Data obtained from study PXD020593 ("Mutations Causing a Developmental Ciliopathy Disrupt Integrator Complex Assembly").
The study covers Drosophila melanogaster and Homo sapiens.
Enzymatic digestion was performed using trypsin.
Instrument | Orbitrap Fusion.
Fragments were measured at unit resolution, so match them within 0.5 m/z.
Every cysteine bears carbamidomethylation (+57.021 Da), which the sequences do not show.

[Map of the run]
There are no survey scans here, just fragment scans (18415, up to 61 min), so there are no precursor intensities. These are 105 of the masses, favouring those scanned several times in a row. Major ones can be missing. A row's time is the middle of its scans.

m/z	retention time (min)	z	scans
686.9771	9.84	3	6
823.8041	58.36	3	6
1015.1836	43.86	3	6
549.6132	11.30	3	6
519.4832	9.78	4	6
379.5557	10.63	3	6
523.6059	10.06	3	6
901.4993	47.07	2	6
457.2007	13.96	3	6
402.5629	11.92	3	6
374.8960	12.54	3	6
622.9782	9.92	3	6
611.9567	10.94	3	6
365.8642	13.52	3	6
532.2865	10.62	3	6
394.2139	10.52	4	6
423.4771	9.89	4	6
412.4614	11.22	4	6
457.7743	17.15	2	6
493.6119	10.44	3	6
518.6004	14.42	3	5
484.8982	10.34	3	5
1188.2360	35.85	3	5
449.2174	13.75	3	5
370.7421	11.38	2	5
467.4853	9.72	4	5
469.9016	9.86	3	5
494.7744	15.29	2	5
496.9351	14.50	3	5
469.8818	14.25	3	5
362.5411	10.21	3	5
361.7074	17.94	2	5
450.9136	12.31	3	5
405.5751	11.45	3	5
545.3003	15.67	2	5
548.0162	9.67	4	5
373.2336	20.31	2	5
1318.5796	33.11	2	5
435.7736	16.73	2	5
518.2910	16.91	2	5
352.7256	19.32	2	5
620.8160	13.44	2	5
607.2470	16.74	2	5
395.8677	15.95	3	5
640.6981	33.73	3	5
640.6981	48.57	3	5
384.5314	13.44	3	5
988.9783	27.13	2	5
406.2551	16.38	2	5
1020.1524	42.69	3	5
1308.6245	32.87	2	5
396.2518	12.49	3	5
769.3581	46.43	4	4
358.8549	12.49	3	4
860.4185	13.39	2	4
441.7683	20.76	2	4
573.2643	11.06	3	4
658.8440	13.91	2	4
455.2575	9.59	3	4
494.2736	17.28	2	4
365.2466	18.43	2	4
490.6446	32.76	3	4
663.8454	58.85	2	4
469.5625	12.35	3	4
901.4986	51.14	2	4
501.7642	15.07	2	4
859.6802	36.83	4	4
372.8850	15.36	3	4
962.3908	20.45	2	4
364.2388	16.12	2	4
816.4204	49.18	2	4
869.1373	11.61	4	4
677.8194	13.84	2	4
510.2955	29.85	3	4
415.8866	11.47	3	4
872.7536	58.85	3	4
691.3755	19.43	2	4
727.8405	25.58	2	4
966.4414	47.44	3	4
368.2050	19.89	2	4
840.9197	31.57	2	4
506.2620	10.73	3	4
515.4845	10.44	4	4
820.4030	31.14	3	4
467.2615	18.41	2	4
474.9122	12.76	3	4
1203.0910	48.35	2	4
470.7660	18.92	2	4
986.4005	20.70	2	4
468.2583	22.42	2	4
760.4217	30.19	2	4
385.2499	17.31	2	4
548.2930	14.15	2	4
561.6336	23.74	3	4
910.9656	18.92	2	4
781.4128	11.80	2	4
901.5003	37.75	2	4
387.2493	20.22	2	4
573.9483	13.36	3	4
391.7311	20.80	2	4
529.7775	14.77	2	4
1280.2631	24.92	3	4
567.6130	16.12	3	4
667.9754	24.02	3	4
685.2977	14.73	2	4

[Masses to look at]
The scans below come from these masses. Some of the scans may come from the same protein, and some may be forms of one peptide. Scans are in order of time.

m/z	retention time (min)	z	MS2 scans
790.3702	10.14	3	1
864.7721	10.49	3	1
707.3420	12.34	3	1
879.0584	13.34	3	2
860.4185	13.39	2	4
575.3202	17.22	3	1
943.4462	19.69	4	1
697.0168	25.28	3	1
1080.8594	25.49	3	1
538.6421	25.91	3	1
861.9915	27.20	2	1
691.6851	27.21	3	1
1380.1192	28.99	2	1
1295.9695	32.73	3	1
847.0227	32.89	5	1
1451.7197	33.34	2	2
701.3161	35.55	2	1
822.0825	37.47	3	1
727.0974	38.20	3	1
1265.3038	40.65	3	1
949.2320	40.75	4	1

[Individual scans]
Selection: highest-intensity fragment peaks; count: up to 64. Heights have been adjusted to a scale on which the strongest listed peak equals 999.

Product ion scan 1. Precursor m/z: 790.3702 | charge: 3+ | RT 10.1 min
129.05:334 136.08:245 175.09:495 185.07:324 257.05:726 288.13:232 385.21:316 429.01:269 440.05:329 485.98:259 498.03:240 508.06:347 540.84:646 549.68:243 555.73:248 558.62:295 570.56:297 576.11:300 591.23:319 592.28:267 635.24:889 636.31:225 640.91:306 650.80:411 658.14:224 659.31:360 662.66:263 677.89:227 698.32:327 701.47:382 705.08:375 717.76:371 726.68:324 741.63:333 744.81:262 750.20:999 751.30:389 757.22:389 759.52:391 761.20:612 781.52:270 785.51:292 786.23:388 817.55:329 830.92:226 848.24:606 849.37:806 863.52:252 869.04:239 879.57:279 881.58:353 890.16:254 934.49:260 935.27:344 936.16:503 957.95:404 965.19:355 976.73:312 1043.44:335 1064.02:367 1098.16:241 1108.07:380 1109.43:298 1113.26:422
Possible identities: {"YHQTQQQTTTTTTVDGQTSSR": "very high"}
Peak identities:
129.05 334 ?
136.08 245 Y immonium
175.09 495 y1
185.07 324 ?
257.05 726 ?
288.13 232 ?
385.21 316 ?
429.01 269 b3
440.05 329 ?
485.98 259 ?
498.03 240 ?
508.06 347 ?
540.84 646 ?
549.68 243 ?
555.73 248 ?
558.62 295 b9++
570.56 297 ?
576.11 300 ?
591.23 319 ?
592.28 267 ?
635.24 889 y6
636.31 225 y6 isotope
640.91 306 ?
650.80 411 ?
658.14 224 b5
659.31 360 ?
662.66 263 ?
677.89 227 y13++
698.32 327 ?
701.47 382 ?
705.08 375 ?
717.76 371 ?
726.68 324 ?
741.63 333 ?
744.81 262 ?
750.20 999 y7
751.30 389 y7 isotope
757.22 389 ?
759.52 391 ?
761.20 612 b13++
781.52 270 ?
785.51 292 ?
786.23 388 b6
817.55 329 ?
830.92 226 ?
848.24 606 ?
849.37 806 y8
863.52 252 ?
869.04 239 ?
879.57 279 ?
881.58 353 ?
890.16 254 ?
934.49 260 ?
935.27 344 ?
936.16 503 ?
957.95 404 ?
965.19 355 ?
976.73 312 ?
1043.44 335 ?
1064.02 367 ?
1098.16 241 b20++
1108.07 380 ?
1109.43 298 ?
1113.26 422 ?

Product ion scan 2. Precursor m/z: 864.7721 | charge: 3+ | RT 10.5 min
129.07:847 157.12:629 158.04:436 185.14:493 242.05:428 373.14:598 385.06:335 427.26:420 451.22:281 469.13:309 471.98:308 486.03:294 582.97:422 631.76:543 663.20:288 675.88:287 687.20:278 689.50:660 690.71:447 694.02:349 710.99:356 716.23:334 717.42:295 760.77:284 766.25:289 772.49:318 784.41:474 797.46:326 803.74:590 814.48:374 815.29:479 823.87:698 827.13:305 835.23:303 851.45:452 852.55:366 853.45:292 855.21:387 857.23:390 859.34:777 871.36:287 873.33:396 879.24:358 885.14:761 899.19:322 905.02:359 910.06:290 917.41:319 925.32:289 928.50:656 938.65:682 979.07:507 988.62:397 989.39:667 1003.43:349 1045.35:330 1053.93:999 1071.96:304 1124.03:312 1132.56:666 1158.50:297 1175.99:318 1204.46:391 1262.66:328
Possible identities: {"LAGSGTETTQQQQPAQLHSQKPEK": "very high"}
Peak identities:
129.07 847 y1-H2O
157.12 629 a2
158.04 436 ?
185.14 493 b2
242.05 428 b3
373.14 598 y3
385.06 335 ?
427.26 420 ?
451.22 281 ?
469.13 309 ?
471.98 308 ?
486.03 294 ?
582.97 422 ?
631.76 543 ?
663.20 288 ?
675.88 287 ?
687.20 278 y12-H2O++ or y12-NH3++
689.50 660 ?
690.71 447 ?
694.02 349 ?
710.99 356 ?
716.23 334 y6
717.42 295 ?
760.77 284 ?
766.25 289 ?
772.49 318 ?
784.41 474 ?
797.46 326 ?
803.74 590 ?
814.48 374 ?
815.29 479 ?
823.87 698 y14++
827.13 305 y23+++
835.23 303 ?
851.45 452 ?
852.55 366 ?
853.45 292 ?
855.21 387 ?
857.23 390 ?
859.34 777 ?
871.36 287 ?
873.33 396 ?
879.24 358 ?
885.14 761 ?
899.19 322 ?
905.02 359 ?
910.06 290 ?
917.41 319 ?
925.32 289 ?
928.50 656 ?
938.65 682 y16++
979.07 507 ?
988.62 397 ?
989.39 667 y17++
1003.43 349 ?
1045.35 330 ?
1053.93 999 y18++
1071.96 304 ?
1124.03 312 ?
1132.56 666 y20++
1158.50 297 ?
1175.99 318 y21++
1204.46 391 y22++
1262.66 328 y11

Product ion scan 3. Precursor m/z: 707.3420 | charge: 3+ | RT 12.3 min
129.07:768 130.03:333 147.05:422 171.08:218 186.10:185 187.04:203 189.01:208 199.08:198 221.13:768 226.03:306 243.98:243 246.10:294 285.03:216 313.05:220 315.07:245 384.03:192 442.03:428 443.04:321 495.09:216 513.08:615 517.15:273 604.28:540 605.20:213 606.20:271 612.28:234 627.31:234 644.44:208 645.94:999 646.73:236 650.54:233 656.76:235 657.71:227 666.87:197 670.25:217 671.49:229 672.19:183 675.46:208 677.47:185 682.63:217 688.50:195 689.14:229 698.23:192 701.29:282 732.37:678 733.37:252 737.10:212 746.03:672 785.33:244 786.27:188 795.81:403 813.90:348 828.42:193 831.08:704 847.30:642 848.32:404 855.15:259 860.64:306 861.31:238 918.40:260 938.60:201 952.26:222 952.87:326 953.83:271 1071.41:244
Possible identities: {"ESGGEAVNKSENADGASVTAVK": "very high"}
Peak identities:
129.07 768 y1-H2O
130.03 333 ?
147.05 422 y1
171.08 218 ?
186.10 185 ?
187.04 203 ?
189.01 208 a2
199.08 198 b2-H2O
221.13 768 ?
226.03 306 ?
243.98 243 ?
246.10 294 y2
285.03 216 ?
313.05 220 b4-H2O
315.07 245 ?
384.03 192 ?
442.03 428 ?
443.04 321 ?
495.09 216 ?
513.08 615 b6-H2O
517.15 273 y11++ or y5
604.28 540 y6
605.20 213 y6 isotope
606.20 271 ?
612.28 234 b7-H2O
627.31 234 ?
644.44 208 ?
645.94 999 ?
646.73 236 ?
650.54 233 ?
656.76 235 ?
657.71 227 ?
666.87 197 ?
670.25 217 ?
671.49 229 ?
672.19 183 ?
675.46 208 y7
677.47 185 ?
682.63 217 ?
688.50 195 ?
689.14 229 ?
698.23 192 ?
701.29 282 p-H2O+++
732.37 678 y8
733.37 252 y8 isotope
737.10 212 ?
746.03 672 y15++
785.33 244 ?
786.27 188 ?
795.81 403 y16++
813.90 348 ?
828.42 193 ?
831.08 704 y17++
847.30 642 y9
848.32 404 y9 isotope
855.15 259 ?
860.64 306 ?
861.31 238 ?
918.40 260 y10
938.60 201 ?
952.26 222 ?
952.87 326 y20++
953.83 271 ?
1071.41 244 ?

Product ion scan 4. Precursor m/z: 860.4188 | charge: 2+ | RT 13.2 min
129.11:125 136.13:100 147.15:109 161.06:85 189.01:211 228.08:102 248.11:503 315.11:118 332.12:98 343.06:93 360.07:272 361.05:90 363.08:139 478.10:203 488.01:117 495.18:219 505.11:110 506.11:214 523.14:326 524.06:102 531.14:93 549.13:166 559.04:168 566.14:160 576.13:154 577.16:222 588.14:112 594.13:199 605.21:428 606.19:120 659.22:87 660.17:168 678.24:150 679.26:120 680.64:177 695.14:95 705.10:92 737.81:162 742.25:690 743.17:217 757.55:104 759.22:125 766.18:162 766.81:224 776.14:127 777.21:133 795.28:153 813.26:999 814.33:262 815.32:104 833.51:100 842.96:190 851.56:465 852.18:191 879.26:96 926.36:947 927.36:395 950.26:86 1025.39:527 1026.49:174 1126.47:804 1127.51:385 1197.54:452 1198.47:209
Possible identities: {"TSGNYATVIAHNQDTK": "very high"}
Peak identities:
129.11 125 y1-H2O
136.13 100 Y immonium
147.15 109 y1
161.06 85 a2
189.01 211 b2
228.08 102 b3-H2O
248.11 503 y2
315.11 118 ?
332.12 98 a4
343.06 93 b4-NH3
360.07 272 b4
361.05 90 b4 isotope
363.08 139 y3
478.10 203 ?
488.01 117 ?
495.18 219 a5
505.11 110 b5-H2O
506.11 214 b5-NH3
523.14 326 b5
524.06 102 b5 isotope
531.14 93 ?
549.13 166 ?
559.04 168 ?
566.14 160 a6
576.13 154 b6-H2O
577.16 222 b6-NH3
588.14 112 y5-NH3
594.13 199 b6
605.21 428 y5
606.19 120 y5 isotope
659.22 87 ?
660.17 168 ?
678.24 150 b7-NH3
679.26 120 ?
680.64 177 ?
695.14 95 b7
705.10 92 ?
737.81 162 y13++
742.25 690 y6
743.17 217 y6 isotope
757.55 104 ?
759.22 125 ?
766.18 162 ?
766.81 224 ?
776.14 127 ?
777.21 133 b8-NH3
795.28 153 y7-H2O
813.26 999 y7
814.33 262 y7 isotope
815.32 104 ?
833.51 100 ?
842.96 190 ?
851.56 465 p-H2O++
852.18 191 ?
879.26 96 ?
926.36 947 y8
927.36 395 y8 isotope
950.26 86 ?
1025.39 527 y9
1026.49 174 y9 isotope
1126.47 804 y10
1127.51 385 y10 isotope
1197.54 452 y11
1198.47 209 y11 isotope

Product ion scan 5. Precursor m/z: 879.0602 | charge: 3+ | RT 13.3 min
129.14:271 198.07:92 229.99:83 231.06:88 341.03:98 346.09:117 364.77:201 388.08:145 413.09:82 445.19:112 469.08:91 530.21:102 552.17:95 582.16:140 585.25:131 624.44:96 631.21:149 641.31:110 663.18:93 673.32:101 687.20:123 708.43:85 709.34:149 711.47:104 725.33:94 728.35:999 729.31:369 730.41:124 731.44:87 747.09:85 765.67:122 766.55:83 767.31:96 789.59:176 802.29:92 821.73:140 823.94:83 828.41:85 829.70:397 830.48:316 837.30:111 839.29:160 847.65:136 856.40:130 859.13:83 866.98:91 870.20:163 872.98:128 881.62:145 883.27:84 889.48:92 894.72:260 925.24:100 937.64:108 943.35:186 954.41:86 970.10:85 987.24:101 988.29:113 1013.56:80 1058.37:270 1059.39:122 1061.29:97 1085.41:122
Possible identities: {"SKTQENNSDEDDDVDSQPTAAQLK": "very high"}
Peak identities:
129.14 271 ?
198.07 92 ?
229.99 83 y4++
231.06 88 ?
341.03 98 ?
346.09 117 ?
364.77 201 y7++
388.08 145 y3
413.09 82 ?
445.19 112 b4 or b8++
469.08 91 ?
530.21 102 y5
552.17 95 ?
582.16 140 ?
585.25 131 ?
624.44 96 ?
631.21 149 y6
641.31 110 ?
663.18 93 ?
673.32 101 ?
687.20 123 ?
708.43 85 ?
709.34 149 ?
711.47 104 ?
725.33 94 ?
728.35 999 y7
729.31 369 y7 isotope
730.41 124 ?
731.44 87 ?
747.09 85 ?
765.67 122 ?
766.55 83 ?
767.31 96 ?
789.59 176 ?
802.29 92 b7
821.73 140 ?
823.94 83 ?
828.41 85 ?
829.70 397 ?
830.48 316 ?
837.30 111 ?
839.29 160 y8-NH3
847.65 136 ?
856.40 130 y8
859.13 83 ?
866.98 91 ?
870.20 163 ?
872.98 128 ?
881.62 145 ?
883.27 84 ?
889.48 92 ?
894.72 260 ?
925.24 100 ?
937.64 108 ?
943.35 186 y9
954.41 86 b17++
970.10 85 ?
987.24 101 b9-NH3
988.29 113 ?
1013.56 80 ?
1058.37 270 y10
1059.39 122 y10 isotope
1061.29 97 ?
1085.41 122 ?

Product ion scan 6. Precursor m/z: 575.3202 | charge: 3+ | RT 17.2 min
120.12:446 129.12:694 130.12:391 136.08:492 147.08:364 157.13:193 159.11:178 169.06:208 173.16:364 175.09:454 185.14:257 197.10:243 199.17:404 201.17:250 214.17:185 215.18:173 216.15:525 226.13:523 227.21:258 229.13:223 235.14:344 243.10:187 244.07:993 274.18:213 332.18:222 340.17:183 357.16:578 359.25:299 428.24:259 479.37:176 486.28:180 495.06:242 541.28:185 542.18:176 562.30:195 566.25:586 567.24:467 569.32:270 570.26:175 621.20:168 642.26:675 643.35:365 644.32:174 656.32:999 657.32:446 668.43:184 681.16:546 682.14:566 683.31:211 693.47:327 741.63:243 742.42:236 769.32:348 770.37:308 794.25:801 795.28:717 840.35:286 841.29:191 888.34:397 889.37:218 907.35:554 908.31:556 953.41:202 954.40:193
Possible identities: {"RATVIDLANQPNVQGK": "very high"}
Peak identities:
120.12 446 ?
129.12 694 a1 or y1-H2O
130.12 391 ?
136.08 492 ?
147.08 364 y1
157.13 193 ?
159.11 178 ?
169.06 208 ?
173.16 364 ?
175.09 454 ?
185.14 257 ?
197.10 243 ?
199.17 404 ?
201.17 250 ?
214.17 185 ?
215.18 173 ?
216.15 525 ?
226.13 523 ?
227.21 258 ?
229.13 223 ?
235.14 344 ?
243.10 187 ?
244.07 993 ?
274.18 213 ?
332.18 222 y3
340.17 183 ?
357.16 578 ?
359.25 299 ?
428.24 259 b4
479.37 176 ?
486.28 180 ?
495.06 242 ?
541.28 185 b5
542.18 176 ?
562.30 195 ?
566.25 586 ?
567.24 467 ?
569.32 270 p-H2O+++
570.26 175 ?
621.20 168 ?
642.26 675 y6
643.35 365 y6 isotope
644.32 174 ?
656.32 999 b6
657.32 446 b6 isotope
668.43 184 ?
681.16 546 ?
682.14 566 ?
683.31 211 ?
693.47 327 ?
741.63 243 ?
742.42 236 ?
769.32 348 b7
770.37 308 ?
794.25 801 ?
795.28 717 ?
840.35 286 b8
841.29 191 b8 isotope
888.34 397 ?
889.37 218 ?
907.35 554 ?
908.31 556 ?
953.41 202 ?
954.40 193 ?

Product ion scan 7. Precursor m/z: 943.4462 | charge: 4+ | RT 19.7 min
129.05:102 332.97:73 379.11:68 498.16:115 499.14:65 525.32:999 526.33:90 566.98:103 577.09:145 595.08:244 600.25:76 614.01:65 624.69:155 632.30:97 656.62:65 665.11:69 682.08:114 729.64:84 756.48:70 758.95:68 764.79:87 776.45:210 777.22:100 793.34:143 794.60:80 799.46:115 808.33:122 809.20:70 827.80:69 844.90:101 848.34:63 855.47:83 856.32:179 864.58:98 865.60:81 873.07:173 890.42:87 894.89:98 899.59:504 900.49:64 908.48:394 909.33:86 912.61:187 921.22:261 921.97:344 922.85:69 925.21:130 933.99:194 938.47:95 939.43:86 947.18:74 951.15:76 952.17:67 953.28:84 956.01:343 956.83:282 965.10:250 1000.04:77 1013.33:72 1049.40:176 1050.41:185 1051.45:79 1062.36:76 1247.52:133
Possible identities: {"RSTNDSQHSTQSQASLSLPPPSSEPTPPAGASYMQK with an M+1 precursor": "moderate", "RSTNDSQHSTQSQASLSLPPPSSEPTPPAGASYMQ(deam)K": "very low"}
Peak identities (best match):
129.05 102 a1 or y1-H2O
332.97 73 ?
379.11 68 ?
498.16 115 ?
499.14 65 ?
525.32 999 y10++
526.33 90 ?
566.98 103 ?
577.09 145 ?
595.08 244 ?
600.25 76 ?
614.01 65 ?
624.69 155 ?
632.30 97 ?
656.62 65 ?
665.11 69 ?
682.08 114 ?
729.64 84 b13++
756.48 70 ?
758.95 68 ?
764.79 87 b14++
776.45 210 ?
777.22 100 ?
793.34 143 ?
794.60 80 ?
799.46 115 ?
808.33 122 b15++
809.20 70 ?
827.80 69 ?
844.90 101 ?
848.34 63 ?
855.47 83 y8
856.32 179 ?
864.58 98 ?
865.60 81 ?
873.07 173 y17++
890.42 87 ?
894.89 98 ?
899.59 504 b17-H2O++
900.49 64 ?
908.48 394 b17++ or b8-H2O
909.33 86 ?
912.61 187 y18-H2O++
921.22 261 ?
921.97 344 ?
922.85 69 ?
925.21 130 ?
933.99 194 ?
938.47 95 ?
939.43 86 ?
947.18 74 ?
951.15 76 ?
952.17 67 ?
953.28 84 ?
956.01 343 b18-H2O++
956.83 282 ?
965.10 250 b18++
1000.04 77 ?
1013.33 72 ?
1049.40 176 y10
1050.41 185 ?
1051.45 79 ?
1062.36 76 ?
1247.52 133 y12

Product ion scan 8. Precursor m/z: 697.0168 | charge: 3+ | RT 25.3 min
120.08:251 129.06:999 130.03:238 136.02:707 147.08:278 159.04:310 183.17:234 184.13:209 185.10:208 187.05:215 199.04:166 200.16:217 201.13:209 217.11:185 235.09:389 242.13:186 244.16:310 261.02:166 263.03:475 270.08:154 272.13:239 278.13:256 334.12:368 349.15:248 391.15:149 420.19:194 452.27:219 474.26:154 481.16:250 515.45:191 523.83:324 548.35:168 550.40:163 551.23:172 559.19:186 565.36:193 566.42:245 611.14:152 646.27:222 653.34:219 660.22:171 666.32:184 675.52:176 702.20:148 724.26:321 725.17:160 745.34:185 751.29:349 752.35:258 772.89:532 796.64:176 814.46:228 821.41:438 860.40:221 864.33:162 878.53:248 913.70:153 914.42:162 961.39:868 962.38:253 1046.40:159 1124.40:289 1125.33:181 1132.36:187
Possible identities: {"M(ox)DAYNIIKYPLTTEAAMK": "very high"}
Peak identities:
120.08 251 a1
129.06 999 y1-H2O
130.03 238 ?
136.02 707 Y immonium
147.08 278 y1
159.04 310 ?
183.17 234 ?
184.13 209 ?
185.10 208 ?
187.05 215 ?
199.04 166 ?
200.16 217 ?
201.13 209 ?
217.11 185 ?
235.09 389 a2
242.13 186 ?
244.16 310 ?
261.02 166 ?
263.03 475 b2
270.08 154 ?
272.13 239 ?
278.13 256 y2
334.12 368 b3
349.15 248 y3
391.15 149 ?
420.19 194 y4
452.27 219 ?
474.26 154 ?
481.16 250 y9++
515.45 191 ?
523.83 324 ?
548.35 168 ?
550.40 163 ?
551.23 172 ?
559.19 186 ?
565.36 193 ?
566.42 245 ?
611.14 152 b5
646.27 222 ?
653.34 219 ?
660.22 171 ?
666.32 184 ?
675.52 176 ?
702.20 148 ?
724.26 321 b6
725.17 160 b6 isotope
745.34 185 ?
751.29 349 y7
752.35 258 ?
772.89 532 ?
796.64 176 ?
814.46 228 ?
821.41 438 ?
860.40 221 ?
864.33 162 y8
878.53 248 y15++
913.70 153 ?
914.42 162 y16++
961.39 868 y9
962.38 253 y9 isotope
1046.40 159 ?
1124.40 289 y10
1125.33 181 y10 isotope
1132.36 187 ?

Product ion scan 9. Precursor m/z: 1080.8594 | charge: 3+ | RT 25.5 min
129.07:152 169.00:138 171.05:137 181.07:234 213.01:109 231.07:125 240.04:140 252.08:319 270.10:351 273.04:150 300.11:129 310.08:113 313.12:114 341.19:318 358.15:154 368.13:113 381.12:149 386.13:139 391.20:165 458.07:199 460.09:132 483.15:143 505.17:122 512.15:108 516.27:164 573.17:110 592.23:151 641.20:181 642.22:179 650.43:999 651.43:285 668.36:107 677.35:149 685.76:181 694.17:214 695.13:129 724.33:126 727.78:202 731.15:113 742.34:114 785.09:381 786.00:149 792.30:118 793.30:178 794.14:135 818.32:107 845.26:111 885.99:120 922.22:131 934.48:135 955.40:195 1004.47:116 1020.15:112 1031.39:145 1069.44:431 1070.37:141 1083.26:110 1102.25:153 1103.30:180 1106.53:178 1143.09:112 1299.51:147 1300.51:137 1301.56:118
Possible identities: {"ETPAASNAETFAAAPTAAPTAPPTTNHFNPFK": "high"}
Peak identities:
129.07 152 y1-H2O
169.00 138 ?
171.05 137 ?
181.07 234 ?
213.01 109 b2-H2O
231.07 125 b2
240.04 140 ?
252.08 319 ?
270.10 351 ?
273.04 150 ?
300.11 129 a3
310.08 113 b3-H2O
313.12 114 ?
341.19 318 ?
358.15 154 ?
368.13 113 ?
381.12 149 b4-H2O
386.13 139 ?
391.20 165 y3
458.07 199 ?
460.09 132 ?
483.15 143 ?
505.17 122 y4
512.15 108 ?
516.27 164 ?
573.17 110 ?
592.23 151 ?
641.20 181 ?
642.22 179 ?
650.43 999 y11++
651.43 285 ?
668.36 107 ?
677.35 149 ?
685.76 181 ?
694.17 214 ?
695.13 129 ?
724.33 126 b8-H2O
727.78 202 ?
731.15 113 ?
742.34 114 b8
785.09 381 y14++
786.00 149 ?
792.30 118 ?
793.30 178 ?
794.14 135 ?
818.32 107 ?
845.26 111 ?
885.99 120 ?
922.22 131 ?
934.48 135 ?
955.40 195 b10-NH3 or y18++
1004.47 116 y8
1020.15 112 b22++
1031.39 145 ?
1069.44 431 ?
1070.37 141 ?
1083.26 110 ?
1102.25 153 ?
1103.30 180 ?
1106.53 178 ?
1143.09 112 ?
1299.51 147 y11
1300.51 137 y11 isotope
1301.56 118 ?

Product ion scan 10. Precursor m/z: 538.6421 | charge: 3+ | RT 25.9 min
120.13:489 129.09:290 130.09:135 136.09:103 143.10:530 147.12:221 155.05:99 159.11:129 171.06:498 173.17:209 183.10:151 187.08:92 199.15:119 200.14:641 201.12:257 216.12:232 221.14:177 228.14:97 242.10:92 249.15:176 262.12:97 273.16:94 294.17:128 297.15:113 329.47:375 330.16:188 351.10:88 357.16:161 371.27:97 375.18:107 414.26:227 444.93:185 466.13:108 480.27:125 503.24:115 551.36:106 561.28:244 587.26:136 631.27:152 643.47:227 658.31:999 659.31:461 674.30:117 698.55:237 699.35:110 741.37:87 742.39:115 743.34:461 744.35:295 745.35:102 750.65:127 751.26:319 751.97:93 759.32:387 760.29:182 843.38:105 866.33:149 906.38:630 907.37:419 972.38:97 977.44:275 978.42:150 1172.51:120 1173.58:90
Possible identities: {"ISQLAEEVIQKLDK": "very high"}
Peak identities:
120.13 489 ?
129.09 290 y1-H2O
130.09 135 ?
136.09 103 ?
143.10 530 ?
147.12 221 y1
155.05 99 ?
159.11 129 ?
171.06 498 ?
173.17 209 a2
183.10 151 b2-H2O
187.08 92 ?
199.15 119 ?
200.14 641 ?
201.12 257 ?
216.12 232 ?
221.14 177 ?
228.14 97 ?
242.10 92 ?
249.15 176 ?
262.12 97 y2
273.16 94 ?
294.17 128 ?
297.15 113 ?
329.47 375 ?
330.16 188 ?
351.10 88 ?
357.16 161 y3-H2O
371.27 97 ?
375.18 107 y3
414.26 227 ?
444.93 185 ?
466.13 108 ?
480.27 125 ?
503.24 115 y4
551.36 106 y9++
561.28 244 ?
587.26 136 y10++
631.27 152 y5
643.47 227 y11++
658.31 999 ?
659.31 461 ?
674.30 117 ?
698.55 237 ?
699.35 110 ?
741.37 87 ?
742.39 115 ?
743.34 461 ?
744.35 295 ?
745.35 102 ?
750.65 127 ?
751.26 319 y13++
751.97 93 ?
759.32 387 ?
760.29 182 ?
843.38 105 y7
866.33 149 ?
906.38 630 ?
907.37 419 ?
972.38 97 y8
977.44 275 ?
978.42 150 ?
1172.51 120 y10
1173.58 90 y10 isotope

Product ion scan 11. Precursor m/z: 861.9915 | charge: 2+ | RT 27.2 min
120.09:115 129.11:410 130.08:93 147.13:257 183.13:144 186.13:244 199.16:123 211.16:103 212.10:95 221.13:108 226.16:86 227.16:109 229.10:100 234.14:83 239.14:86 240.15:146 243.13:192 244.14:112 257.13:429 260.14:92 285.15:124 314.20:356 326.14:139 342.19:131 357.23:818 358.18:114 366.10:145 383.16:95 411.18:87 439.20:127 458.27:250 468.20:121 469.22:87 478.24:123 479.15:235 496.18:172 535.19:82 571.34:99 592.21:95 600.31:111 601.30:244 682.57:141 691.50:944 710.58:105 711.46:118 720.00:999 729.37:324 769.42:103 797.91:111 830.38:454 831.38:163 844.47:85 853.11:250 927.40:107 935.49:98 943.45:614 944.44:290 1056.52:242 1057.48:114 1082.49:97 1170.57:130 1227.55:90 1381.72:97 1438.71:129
Possible identities: {"GAGVGPGGNILTGTLTPIK": "very high"}
Peak identities:
120.09 115 ?
129.11 410 b2
130.08 93 ?
147.13 257 y1
183.13 144 ?
186.13 244 b3
199.16 123 ?
211.16 103 ?
212.10 95 ?
221.13 108 ?
226.16 86 ?
227.16 109 ?
229.10 100 ?
234.14 83 ?
239.14 86 ?
240.15 146 ?
243.13 192 y2-NH3
244.14 112 ?
257.13 429 a4
260.14 92 y2
285.15 124 b4
314.20 356 a5
326.14 139 ?
342.19 131 b5
357.23 818 y3
358.18 114 y3 isotope
366.10 145 ?
383.16 95 ?
411.18 87 a6
439.20 127 b6
458.27 250 y4
468.20 121 a7
469.22 87 ?
478.24 123 b7-H2O
479.15 235 ?
496.18 172 b7
535.19 82 b8-H2O
571.34 99 y5
592.21 95 ?
600.31 111 ?
601.30 244 ?
682.57 141 ?
691.50 944 y14++
710.58 105 ?
711.46 118 ?
720.00 999 y15++
729.37 324 y7
769.42 103 y16++
797.91 111 y17++
830.38 454 y8
831.38 163 y8 isotope
844.47 85 ?
853.11 250 p-H2O++
927.40 107 ?
935.49 98 ?
943.45 614 y9
944.44 290 y9 isotope
1056.52 242 y10
1057.48 114 y10 isotope
1082.49 97 ?
1170.57 130 y11
1227.55 90 y12
1381.72 97 y14
1438.71 129 y15

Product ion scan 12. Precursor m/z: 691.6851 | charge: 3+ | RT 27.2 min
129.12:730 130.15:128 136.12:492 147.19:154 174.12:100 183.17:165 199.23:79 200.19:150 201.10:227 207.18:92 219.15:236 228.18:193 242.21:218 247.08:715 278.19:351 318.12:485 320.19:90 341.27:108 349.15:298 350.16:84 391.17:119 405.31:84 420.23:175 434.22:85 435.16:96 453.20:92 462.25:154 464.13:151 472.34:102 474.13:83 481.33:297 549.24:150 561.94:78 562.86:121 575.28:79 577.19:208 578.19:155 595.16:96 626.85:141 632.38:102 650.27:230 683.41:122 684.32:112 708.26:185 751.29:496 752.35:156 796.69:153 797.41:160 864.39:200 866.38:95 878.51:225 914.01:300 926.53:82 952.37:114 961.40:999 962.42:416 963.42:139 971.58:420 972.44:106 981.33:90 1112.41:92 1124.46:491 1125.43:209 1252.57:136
Compared with scan 8, the neutral mass is about 16.00 Da lighter. Shared peaks include scan 8's y4, y7, y8, y9, y9++, y10, y15++ and y16++. Shifted by that mass: that scan's b2 to 247.08, b3 to 318.12, b5 to 595.16, b6 to 708.26.
Possible identities: {"MDAYNIIKYPLTTEAAMK": "very high"}
Peak identities:
129.12 730 y1-H2O
130.15 128 ?
136.12 492 Y immonium
147.19 154 y1
174.12 100 ?
183.17 165 ?
199.23 79 ?
200.19 150 ?
201.10 227 ?
207.18 92 ?
219.15 236 ?
228.18 193 ?
242.21 218 ?
247.08 715 b2
278.19 351 y2
318.12 485 b3
320.19 90 ?
341.27 108 ?
349.15 298 y3
350.16 84 y3 isotope
391.17 119 ?
405.31 84 ?
420.23 175 y4
434.22 85 ?
435.16 96 ?
453.20 92 ?
462.25 154 ?
464.13 151 ?
472.34 102 y9-H2O++
474.13 83 ?
481.33 297 y9++
549.24 150 y5
561.94 78 ?
562.86 121 y10++
575.28 79 ?
577.19 208 b5-H2O
578.19 155 ?
595.16 96 b5
626.85 141 y11++
632.38 102 ?
650.27 230 y6
683.41 122 y12++
684.32 112 ?
708.26 185 b6
751.29 496 y7
752.35 156 y7 isotope
796.69 153 ?
797.41 160 y14++
864.39 200 y8
866.38 95 ?
878.51 225 y15++
914.01 300 y16++
926.53 82 ?
952.37 114 ?
961.40 999 y9
962.42 416 y9 isotope
963.42 139 ?
971.58 420 y17++
972.44 106 ?
981.33 90 ?
1112.41 92 b9
1124.46 491 y10
1125.43 209 y10 isotope
1252.57 136 y11

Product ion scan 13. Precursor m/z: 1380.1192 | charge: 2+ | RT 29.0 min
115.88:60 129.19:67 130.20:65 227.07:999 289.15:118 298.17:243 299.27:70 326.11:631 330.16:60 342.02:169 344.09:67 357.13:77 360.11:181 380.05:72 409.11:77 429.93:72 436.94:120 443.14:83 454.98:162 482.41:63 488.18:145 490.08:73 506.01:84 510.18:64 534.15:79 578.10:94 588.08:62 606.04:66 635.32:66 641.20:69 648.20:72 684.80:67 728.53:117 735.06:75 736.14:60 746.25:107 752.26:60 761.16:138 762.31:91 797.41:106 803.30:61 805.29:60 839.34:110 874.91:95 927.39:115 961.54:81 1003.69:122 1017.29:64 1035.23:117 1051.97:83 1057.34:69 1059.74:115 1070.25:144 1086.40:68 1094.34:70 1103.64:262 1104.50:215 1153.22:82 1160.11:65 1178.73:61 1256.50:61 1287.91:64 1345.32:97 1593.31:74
Possible identities: {"EVPEVPEDTYEQYFNSACIQANR": "high"}
Peak identities:
115.88 60 ?
129.19 67 ?
130.20 65 ?
227.07 999 ?
289.15 118 y2
298.17 243 a3
299.27 70 ?
326.11 631 b3
330.16 60 ?
342.02 169 y3-H2O
344.09 67 ?
357.13 77 ?
360.11 181 y3
380.05 72 ?
409.11 77 ?
429.93 72 ?
436.94 120 ?
443.14 83 ?
454.98 162 b4
482.41 63 ?
488.18 145 y4
490.08 73 ?
506.01 84 ?
510.18 64 ?
534.15 79 ?
578.10 94 ?
588.08 62 ?
606.04 66 ?
635.32 66 ?
641.20 69 ?
648.20 72 ?
684.80 67 ?
728.53 117 ?
735.06 75 ?
736.14 60 ?
746.25 107 ?
752.26 60 a7
761.16 138 y6
762.31 91 ?
797.41 106 ?
803.30 61 ?
805.29 60 ?
839.34 110 ?
874.91 95 ?
927.39 115 ?
961.54 81 ?
1003.69 122 ?
1017.29 64 ?
1035.23 117 ?
1051.97 83 ?
1057.34 69 ?
1059.74 115 ?
1070.25 144 ?
1086.40 68 ?
1094.34 70 ?
1103.64 262 y18++
1104.50 215 ?
1153.22 82 y19++
1160.11 65 ?
1178.73 61 ?
1256.50 61 ?
1287.91 64 ?
1345.32 97 ?
1593.31 74 ?

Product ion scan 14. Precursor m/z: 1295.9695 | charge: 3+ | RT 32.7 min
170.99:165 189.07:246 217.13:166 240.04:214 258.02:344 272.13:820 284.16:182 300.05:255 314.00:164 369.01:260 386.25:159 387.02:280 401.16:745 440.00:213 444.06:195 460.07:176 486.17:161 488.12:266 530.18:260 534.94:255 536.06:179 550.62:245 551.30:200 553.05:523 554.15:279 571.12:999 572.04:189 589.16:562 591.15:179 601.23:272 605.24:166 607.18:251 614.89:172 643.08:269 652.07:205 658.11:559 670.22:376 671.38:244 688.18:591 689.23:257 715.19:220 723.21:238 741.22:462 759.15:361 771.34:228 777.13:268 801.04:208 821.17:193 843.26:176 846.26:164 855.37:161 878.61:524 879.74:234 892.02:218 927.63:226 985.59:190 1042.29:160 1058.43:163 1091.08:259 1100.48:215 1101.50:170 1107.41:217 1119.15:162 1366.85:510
Possible identities: {"STSETTVASYQPFSSTQNDVAQETIISEIIKEEPR": "high"}
Peak identities:
170.99 165 b2-H2O
189.07 246 b2
217.13 166 ?
240.04 214 ?
258.02 344 b3-H2O
272.13 820 y2
284.16 182 ?
300.05 255 ?
314.00 164 ?
369.01 260 ?
386.25 159 y6++
387.02 280 b4-H2O
401.16 745 y3
440.00 213 ?
444.06 195 ?
460.07 176 ?
486.17 161 ?
488.12 266 b5-H2O
530.18 260 y4
534.94 255 ?
536.06 179 ?
550.62 245 ?
551.30 200 ?
553.05 523 ?
554.15 279 ?
571.12 999 ?
572.04 189 ?
589.16 562 b6-H2O
591.15 179 ?
601.23 272 ?
605.24 166 ?
607.18 251 b6
614.89 172 ?
643.08 269 ?
652.07 205 ?
658.11 559 y5
670.22 376 ?
671.38 244 ?
688.18 591 b7-H2O
689.23 257 b7-H2O isotope
715.19 220 ?
723.21 238 ?
741.22 462 ?
759.15 361 ?
771.34 228 y6
777.13 268 ?
801.04 208 ?
821.17 193 ?
843.26 176 ?
846.26 164 b9-H2O
855.37 161 ?
878.61 524 y15++
879.74 234 ?
892.02 218 ?
927.63 226 ?
985.59 190 y17++
1042.29 160 ?
1058.43 163 ?
1091.08 259 ?
1100.48 215 y9
1101.50 170 ?
1107.41 217 ?
1119.15 162 ?
1366.85 510 ?

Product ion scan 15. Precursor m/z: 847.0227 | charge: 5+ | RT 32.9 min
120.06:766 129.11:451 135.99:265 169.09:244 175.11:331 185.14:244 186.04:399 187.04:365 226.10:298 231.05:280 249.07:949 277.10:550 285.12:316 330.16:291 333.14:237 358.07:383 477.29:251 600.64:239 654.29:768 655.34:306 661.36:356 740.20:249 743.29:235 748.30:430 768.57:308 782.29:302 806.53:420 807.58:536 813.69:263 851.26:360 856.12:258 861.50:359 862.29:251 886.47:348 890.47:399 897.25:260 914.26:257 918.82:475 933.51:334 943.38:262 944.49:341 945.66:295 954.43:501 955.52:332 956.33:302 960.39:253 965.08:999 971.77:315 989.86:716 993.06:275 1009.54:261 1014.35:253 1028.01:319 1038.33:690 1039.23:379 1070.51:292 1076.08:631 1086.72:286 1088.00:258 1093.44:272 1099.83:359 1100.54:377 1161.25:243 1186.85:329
Possible identities: {"EFVGQINFAIASKDDFQHELNEYGYDFVGDKPVVLAR": "very high"}
Peak identities:
120.06 766 F immonium
129.11 451 ?
135.99 265 Y immonium
169.09 244 ?
175.11 331 y1
185.14 244 ?
186.04 399 ?
187.04 365 ?
226.10 298 ?
231.05 280 ?
249.07 949 a2
277.10 550 b2
285.12 316 ?
330.16 291 ?
333.14 237 ?
358.07 383 ?
477.29 251 ?
600.64 239 ?
654.29 768 y6
655.34 306 y6 isotope
661.36 356 ?
740.20 249 ?
743.29 235 ?
748.30 430 ?
768.57 308 ?
782.29 302 y7
806.53 420 ?
807.58 536 ?
813.69 263 ?
851.26 360 ?
856.12 258 ?
861.50 359 ?
862.29 251 ?
886.47 348 ?
890.47 399 ?
897.25 260 y8
914.26 257 ?
918.82 475 ?
933.51 334 ?
943.38 262 ?
944.49 341 ?
945.66 295 ?
954.43 501 y9
955.52 332 y9 isotope
956.33 302 ?
960.39 253 ?
965.08 999 ?
971.77 315 ?
989.86 716 ?
993.06 275 ?
1009.54 261 ?
1014.35 253 ?
1028.01 319 y18++
1038.33 690 y27+++
1039.23 379 ?
1070.51 292 ?
1076.08 631 y28+++
1086.72 286 ?
1088.00 258 ?
1093.44 272 b28+++ or y29-H2O+++
1099.83 359 y29+++
1100.54 377 ?
1161.25 243 y20++
1186.85 329 y31+++

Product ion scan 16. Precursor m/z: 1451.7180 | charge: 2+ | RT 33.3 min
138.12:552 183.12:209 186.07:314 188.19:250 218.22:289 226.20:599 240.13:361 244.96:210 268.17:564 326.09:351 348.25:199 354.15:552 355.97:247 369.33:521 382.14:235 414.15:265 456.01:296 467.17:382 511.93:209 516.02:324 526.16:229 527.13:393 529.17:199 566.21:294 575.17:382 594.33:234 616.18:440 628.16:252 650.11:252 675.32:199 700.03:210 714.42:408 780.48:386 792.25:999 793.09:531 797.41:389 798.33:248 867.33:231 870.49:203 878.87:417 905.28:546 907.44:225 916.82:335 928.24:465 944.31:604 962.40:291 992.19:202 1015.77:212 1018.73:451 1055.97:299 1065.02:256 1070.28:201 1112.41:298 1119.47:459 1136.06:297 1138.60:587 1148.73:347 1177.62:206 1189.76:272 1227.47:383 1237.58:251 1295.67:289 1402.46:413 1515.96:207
Possible identities: {"ATLQIGNVMPLSQM(ox)PEGTIICNLEEK": "moderate", "ATLQIGNVM(ox)PLSQMPEGTIICNLEEK": "very low"}
Peak identities (best match):
138.12 552 ?
183.12 209 ?
186.07 314 ?
188.19 250 ?
218.22 289 ?
226.20 599 ?
240.13 361 ?
244.96 210 ?
268.17 564 b3-H2O
326.09 351 ?
348.25 199 ?
354.15 552 ?
355.97 247 ?
369.33 521 ?
382.14 235 ?
414.15 265 b4
456.01 296 ?
467.17 382 ?
511.93 209 ?
516.02 324 ?
526.16 229 ?
527.13 393 b5
529.17 199 ?
566.21 294 b6-H2O
575.17 382 ?
594.33 234 ?
616.18 440 ?
628.16 252 ?
650.11 252 ?
675.32 199 ?
700.03 210 ?
714.42 408 ?
780.48 386 ?
792.25 999 y6
793.09 531 y6 isotope
797.41 389 b8
798.33 248 b8 isotope
867.33 231 ?
870.49 203 ?
878.87 417 ?
905.28 546 y7
907.44 225 ?
916.82 335 ?
928.24 465 b9
944.31 604 ?
962.40 291 ?
992.19 202 ?
1015.77 212 ?
1018.73 451 ?
1055.97 299 ?
1065.02 256 ?
1070.28 201 ?
1112.41 298 ?
1119.47 459 y9
1136.06 297 ?
1138.60 587 b11
1148.73 347 ?
1177.62 206 ?
1189.76 272 ?
1227.47 383 ?
1237.58 251 ?
1295.67 289 ?
1402.46 413 y12
1515.96 207 ?

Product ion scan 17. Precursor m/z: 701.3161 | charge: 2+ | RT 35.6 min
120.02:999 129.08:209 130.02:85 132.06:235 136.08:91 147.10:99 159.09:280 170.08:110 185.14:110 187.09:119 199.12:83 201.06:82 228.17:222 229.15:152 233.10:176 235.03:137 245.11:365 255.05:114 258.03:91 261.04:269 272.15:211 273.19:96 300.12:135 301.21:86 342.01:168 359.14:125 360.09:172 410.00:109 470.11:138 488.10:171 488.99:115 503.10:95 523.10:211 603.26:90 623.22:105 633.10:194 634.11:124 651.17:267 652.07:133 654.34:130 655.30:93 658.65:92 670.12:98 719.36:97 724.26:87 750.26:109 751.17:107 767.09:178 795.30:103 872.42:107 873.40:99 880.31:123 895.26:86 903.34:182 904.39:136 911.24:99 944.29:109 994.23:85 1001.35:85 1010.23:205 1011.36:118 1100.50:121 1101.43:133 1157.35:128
Possible identities: {"EMVQYDEDFLL": "very high"}
Peak identities:
120.02 999 F immonium
129.08 209 ?
130.02 85 ?
132.06 235 y1
136.08 91 Y immonium
147.10 99 ?
159.09 280 ?
170.08 110 ?
185.14 110 ?
187.09 119 ?
199.12 83 ?
201.06 82 ?
228.17 222 ?
229.15 152 ?
233.10 176 a2
235.03 137 ?
245.11 365 y2
255.05 114 ?
258.03 91 ?
261.04 269 b2
272.15 211 ?
273.19 96 ?
300.12 135 ?
301.21 86 ?
342.01 168 b3-H2O
359.14 125 ?
360.09 172 b3
410.00 109 ?
470.11 138 b4-H2O
488.10 171 b4
488.99 115 ?
503.10 95 ?
523.10 211 ?
603.26 90 ?
623.22 105 a5
633.10 194 ?
634.11 124 ?
651.17 267 b5
652.07 133 b5 isotope
654.34 130 ?
655.30 93 ?
658.65 92 ?
670.12 98 ?
719.36 97 ?
724.26 87 ?
750.26 109 ?
751.17 107 ?
767.09 178 ?
795.30 103 ?
872.42 107 ?
873.40 99 ?
880.31 123 ?
895.26 86 b7
903.34 182 ?
904.39 136 ?
911.24 99 ?
944.29 109 ?
994.23 85 ?
1001.35 85 ?
1010.23 205 b8
1011.36 118 b8 isotope
1100.50 121 ?
1101.43 133 ?
1157.35 128 b9

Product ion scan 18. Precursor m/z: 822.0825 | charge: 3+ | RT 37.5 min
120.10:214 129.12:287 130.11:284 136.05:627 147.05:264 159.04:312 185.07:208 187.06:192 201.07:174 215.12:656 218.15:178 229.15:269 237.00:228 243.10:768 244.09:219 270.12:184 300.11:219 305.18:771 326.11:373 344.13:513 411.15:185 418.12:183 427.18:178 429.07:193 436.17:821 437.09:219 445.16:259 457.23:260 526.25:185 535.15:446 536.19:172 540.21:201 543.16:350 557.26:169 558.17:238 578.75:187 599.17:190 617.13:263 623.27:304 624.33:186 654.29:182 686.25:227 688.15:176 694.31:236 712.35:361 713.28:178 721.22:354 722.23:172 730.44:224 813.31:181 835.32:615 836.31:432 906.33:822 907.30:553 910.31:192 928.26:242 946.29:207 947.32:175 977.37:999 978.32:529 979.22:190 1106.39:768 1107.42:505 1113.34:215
Possible identities: {"LETLTTASEIDALEAANWVMSAK": "very high"}
Peak identities:
120.10 214 ?
129.12 287 ?
130.11 284 ?
136.05 627 ?
147.05 264 y1
159.04 312 W immonium
185.07 208 ?
187.06 192 ?
201.07 174 y2-NH3
215.12 656 a2
218.15 178 y2
229.15 269 ?
237.00 228 ?
243.10 768 b2
244.09 219 ?
270.12 184 ?
300.11 219 ?
305.18 771 y3
326.11 373 b3-H2O
344.13 513 b3
411.15 185 ?
418.12 183 y4-H2O or y7++
427.18 178 ?
429.07 193 ?
436.17 821 y4
437.09 219 y4 isotope
445.16 259 ?
457.23 260 b4
526.25 185 ?
535.15 446 y5
536.19 172 y5 isotope
540.21 201 b5-H2O
543.16 350 ?
557.26 169 ?
558.17 238 b5
578.75 187 b11-H2O++
599.17 190 ?
617.13 263 ?
623.27 304 b12++
624.33 186 ?
654.29 182 ?
686.25 227 ?
688.15 176 ?
694.31 236 y13-H2O++
712.35 361 b7-H2O
713.28 178 b7-H2O isotope
721.22 354 y6
722.23 172 y6 isotope
730.44 224 b7
813.31 181 ?
835.32 615 y7
836.31 432 ?
906.33 822 y8
907.30 553 y8 isotope
910.31 192 ?
928.26 242 ?
946.29 207 b9
947.32 175 ?
977.37 999 y9
978.32 529 y9 isotope
979.22 190 ?
1106.39 768 y10
1107.42 505 y10 isotope
1113.34 215 ?

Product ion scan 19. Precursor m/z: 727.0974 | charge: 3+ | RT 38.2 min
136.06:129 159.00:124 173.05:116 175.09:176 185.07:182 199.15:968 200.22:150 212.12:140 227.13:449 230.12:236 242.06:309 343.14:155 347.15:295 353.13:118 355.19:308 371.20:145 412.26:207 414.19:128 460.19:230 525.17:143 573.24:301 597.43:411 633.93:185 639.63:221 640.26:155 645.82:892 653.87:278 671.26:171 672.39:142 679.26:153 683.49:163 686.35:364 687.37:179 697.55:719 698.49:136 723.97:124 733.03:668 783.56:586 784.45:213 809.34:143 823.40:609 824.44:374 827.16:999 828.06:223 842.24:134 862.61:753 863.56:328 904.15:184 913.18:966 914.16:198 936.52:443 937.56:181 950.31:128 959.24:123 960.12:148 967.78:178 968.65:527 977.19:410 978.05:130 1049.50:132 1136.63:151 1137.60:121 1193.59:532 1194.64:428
Possible identities: {"LLQTASTASLGSLLHLLLTAR": "very high"}
Peak identities:
136.06 129 ?
159.00 124 ?
173.05 116 ?
175.09 176 y1
185.07 182 ?
199.15 968 a2
200.22 150 ?
212.12 140 ?
227.13 449 b2
230.12 236 ?
242.06 309 ?
343.14 155 ?
347.15 295 y3
353.13 118 ?
355.19 308 b3
371.20 145 ?
412.26 207 y7++
414.19 128 ?
460.19 230 y4
525.17 143 ?
573.24 301 y5
597.43 411 y11++
633.93 185 ?
639.63 221 ?
640.26 155 ?
645.82 892 ?
653.87 278 y12++
671.26 171 ?
672.39 142 ?
679.26 153 b14++
683.49 163 ?
686.35 364 y6
687.37 179 y6 isotope
697.55 719 y13++
698.49 136 ?
723.97 124 y14-H2O++
733.03 668 y14++
783.56 586 y15++
784.45 213 ?
809.34 143 ?
823.40 609 y7
824.44 374 y7 isotope
827.16 999 y16++
828.06 223 ?
842.24 134 ?
862.61 753 y17++
863.56 328 ?
904.15 184 ?
913.18 966 y18++
914.16 198 ?
936.52 443 y8
937.56 181 y8 isotope
950.31 128 ?
959.24 123 ?
960.12 148 ?
967.78 178 b19++
968.65 527 ?
977.19 410 y19++
978.05 130 ?
1049.50 132 y9
1136.63 151 y10
1137.60 121 y10 isotope
1193.59 532 y11
1194.64 428 y11 isotope

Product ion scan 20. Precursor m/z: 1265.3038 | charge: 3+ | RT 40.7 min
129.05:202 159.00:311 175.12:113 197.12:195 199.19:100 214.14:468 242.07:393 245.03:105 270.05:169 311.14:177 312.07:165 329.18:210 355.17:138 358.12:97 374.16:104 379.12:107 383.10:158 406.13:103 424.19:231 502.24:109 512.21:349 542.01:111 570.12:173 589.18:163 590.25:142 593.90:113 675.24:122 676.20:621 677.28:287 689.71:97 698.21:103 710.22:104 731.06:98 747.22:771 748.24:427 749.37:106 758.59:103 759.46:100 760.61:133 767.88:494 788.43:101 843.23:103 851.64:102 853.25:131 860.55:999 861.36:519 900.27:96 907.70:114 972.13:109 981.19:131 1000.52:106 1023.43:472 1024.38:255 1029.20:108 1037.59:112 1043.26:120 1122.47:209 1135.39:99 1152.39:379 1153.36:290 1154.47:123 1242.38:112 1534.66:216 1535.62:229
Possible identities: {"QISIQQTAFDVEKLDDELWPTALEYLASSQGAAR": "very high"}
Peak identities:
129.05 202 ?
159.00 311 W immonium
175.12 113 y1
197.12 195 ?
199.19 100 ?
214.14 468 a2
242.07 393 b2
245.03 105 ?
270.05 169 ?
311.14 177 b3-H2O
312.07 165 ?
329.18 210 b3
355.17 138 ?
358.12 97 ?
374.16 104 y4
379.12 107 ?
383.10 158 ?
406.13 103 ?
424.19 231 b4-H2O
502.24 109 y5
512.21 349 y10++
542.01 111 ?
570.12 173 b5
589.18 163 y6
590.25 142 ?
593.90 113 ?
675.24 122 ?
676.20 621 y7
677.28 287 y7 isotope
689.71 97 ?
698.21 103 b6
710.22 104 ?
731.06 98 ?
747.22 771 y8
748.24 427 y8 isotope
749.37 106 ?
758.59 103 ?
759.46 100 ?
760.61 133 ?
767.88 494 y15++
788.43 101 ?
843.23 103 ?
851.64 102 ?
853.25 131 b8-NH3
860.55 999 ?
861.36 519 ?
900.27 96 ?
907.70 114 ?
972.13 109 ?
981.19 131 b17++
1000.52 106 ?
1023.43 472 y10
1024.38 255 y10 isotope
1029.20 108 ?
1037.59 112 b18++
1043.26 120 ?
1122.47 209 ?
1135.39 99 y11-NH3
1152.39 379 y11
1153.36 290 ?
1154.47 123 ?
1242.38 112 ?
1534.66 216 y15
1535.62 229 y15 isotope

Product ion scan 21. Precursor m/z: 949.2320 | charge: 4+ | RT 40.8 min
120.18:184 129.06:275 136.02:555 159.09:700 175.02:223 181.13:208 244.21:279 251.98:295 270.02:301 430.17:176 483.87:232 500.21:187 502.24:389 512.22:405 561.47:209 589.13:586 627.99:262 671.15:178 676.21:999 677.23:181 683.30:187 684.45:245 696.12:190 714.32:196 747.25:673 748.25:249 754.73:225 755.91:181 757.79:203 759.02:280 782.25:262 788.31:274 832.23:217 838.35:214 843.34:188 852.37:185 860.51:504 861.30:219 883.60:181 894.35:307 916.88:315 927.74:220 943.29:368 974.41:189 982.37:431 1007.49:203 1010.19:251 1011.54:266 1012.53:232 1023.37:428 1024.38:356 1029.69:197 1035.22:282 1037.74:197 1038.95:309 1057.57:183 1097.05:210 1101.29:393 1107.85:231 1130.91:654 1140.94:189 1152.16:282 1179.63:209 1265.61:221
The same neutral mass as scan 20, in a different charge state and at about the same time. Shared peaks include scan 20's b18++, y1, y5, y6, y7, y8, y10 and y10++.
Possible identities: {"QISIQQTAFDVEKLDDELWPTALEYLASSQGAAR": "high"}
Peak identities:
120.18 184 F immonium
129.06 275 ?
136.02 555 Y immonium
159.09 700 W immonium
175.02 223 y1
181.13 208 ?
244.21 279 ?
251.98 295 ?
270.02 301 ?
430.17 176 ?
483.87 232 ?
500.21 187 ?
502.24 389 y5
512.22 405 y10++
561.47 209 ?
589.13 586 y6
627.99 262 ?
671.15 178 ?
676.21 999 y7
677.23 181 y7 isotope
683.30 187 ?
684.45 245 ?
696.12 190 ?
714.32 196 ?
747.25 673 y8
748.25 249 y8 isotope
754.73 225 ?
755.91 181 ?
757.79 203 ?
759.02 280 ?
782.25 262 b7-NH3
788.31 274 ?
832.23 217 ?
838.35 214 ?
843.34 188 y9-NH3
852.37 185 b8-H2O
860.51 504 y9
861.30 219 ?
883.60 181 ?
894.35 307 ?
916.88 315 ?
927.74 220 ?
943.29 368 ?
974.41 189 ?
982.37 431 y18++
1007.49 203 ?
1010.19 251 ?
1011.54 266 ?
1012.53 232 ?
1023.37 428 y10
1024.38 356 ?
1029.69 197 ?
1035.22 282 ?
1037.74 197 b18++
1038.95 309 ?
1057.57 183 ?
1097.05 210 y20++
1101.29 393 ?
1107.85 231 ?
1130.91 654 b19++
1140.94 189 ?
1152.16 282 ?
1179.63 209 ?
1265.61 221 y12

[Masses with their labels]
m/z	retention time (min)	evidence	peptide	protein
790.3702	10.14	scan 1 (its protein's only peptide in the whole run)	YHQTQQQTTTTTTVDGQTSSR	RhoGAP19D (rests on one peptide)
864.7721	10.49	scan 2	LAGSGTETTQQQQPAQLHSQKPEK	Tdrd3
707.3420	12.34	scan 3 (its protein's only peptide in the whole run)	ESGGEAVNKSENADGASVTAVK	Myb (rests on one peptide)
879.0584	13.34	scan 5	SKTQENNSDEDDDVDSQPTAAQLK	IP09724p (Q9W019)
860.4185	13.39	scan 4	TSGNYATVIAHNQDTK	RpL8
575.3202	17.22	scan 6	RATVIDLANQPNVQGK	Sap130
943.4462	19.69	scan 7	RSTNDSQHSTQSQASLSLPPPSSEPTPPAGASYMQK with an M+1 precursor (uncertain)	Sap130, if the peptide is right
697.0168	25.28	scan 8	M(ox)DAYNIIKYPLTTEAAMK	RpL23a
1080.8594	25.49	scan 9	ETPAASNAETFAAAPTAAPTAPPTTNHFNPFK	Tdrd3
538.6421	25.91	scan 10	ISQLAEEVIQKLDK	IP09724p (Q9W019)
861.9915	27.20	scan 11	GAGVGPGGNILTGTLTPIK	Sap130
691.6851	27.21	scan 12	MDAYNIIKYPLTTEAAMK	RpL23a
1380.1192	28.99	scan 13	EVPEVPEDTYEQYFNSACIQANR	Srp72
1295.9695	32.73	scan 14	STSETTVASYQPFSSTQNDVAQETIISEIIKEEPR	Nelf-E
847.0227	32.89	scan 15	EFVGQINFAIASKDDFQHELNEYGYDFVGDKPVVLAR	ERp60
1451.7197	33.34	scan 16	ATLQIGNVMPLSQM(ox)PEGTIICNLEEK (site uncertain)	RpL8
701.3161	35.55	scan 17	EMVQYDEDFLL	Nelf-E
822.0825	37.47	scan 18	LETLTTASEIDALEAANWVMSAK	Srp72
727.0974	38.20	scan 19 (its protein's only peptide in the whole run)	LLQTASTASLGSLLHLLLTAR	RE24895p (Q86NR3) (rests on one peptide)
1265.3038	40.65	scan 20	QISIQQTAFDVEKLDDELWPTALEYLASSQGAAR	IP09724p (Q9W019)
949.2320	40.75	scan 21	QISIQQTAFDVEKLDDELWPTALEYLASSQGAAR	IP09724p (Q9W019)

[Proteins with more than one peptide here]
- Scans 2 and 9: 2 peptides of Survival of motor neuron-related-splicing factor 30 (Tdrd3, Q9VUH8). These scans cover residues 341-372 and 600-623 of its 836 residues.
- Scans 4 and 16: 2 peptides of Large ribosomal subunit protein uL2 (RpL8, Q9V3G1). These scans cover residues 94-119 and 129-144 of its 256 residues.
- Scans 5, 10, 20 and 21: 3 peptides of IP09724p (Dmel\CG15877, Q9W019). These scans cover residues 112-135, 197-230 and 233-246 of its 277 residues.
- Scans 6 and 11: 2 peptides of Sin3A-associated protein 130, isoform A (Sap130, Q9XZ09). These scans cover residues 552-570 and 1103-1118 of its 1219 residues. Scan 7 may belong here too.
- Scans 13 and 18: 2 peptides of Signal recognition particle subunit SRP72 (Srp72, Q5BHY9). These scans cover residues 164-186 and 503-525 of its 650 residues.
- Scans 14 and 17: 2 peptides of Negative elongation factor E (Nelf-E, P92204). These scans cover residues 95-129 and 270-280 of its 280 residues.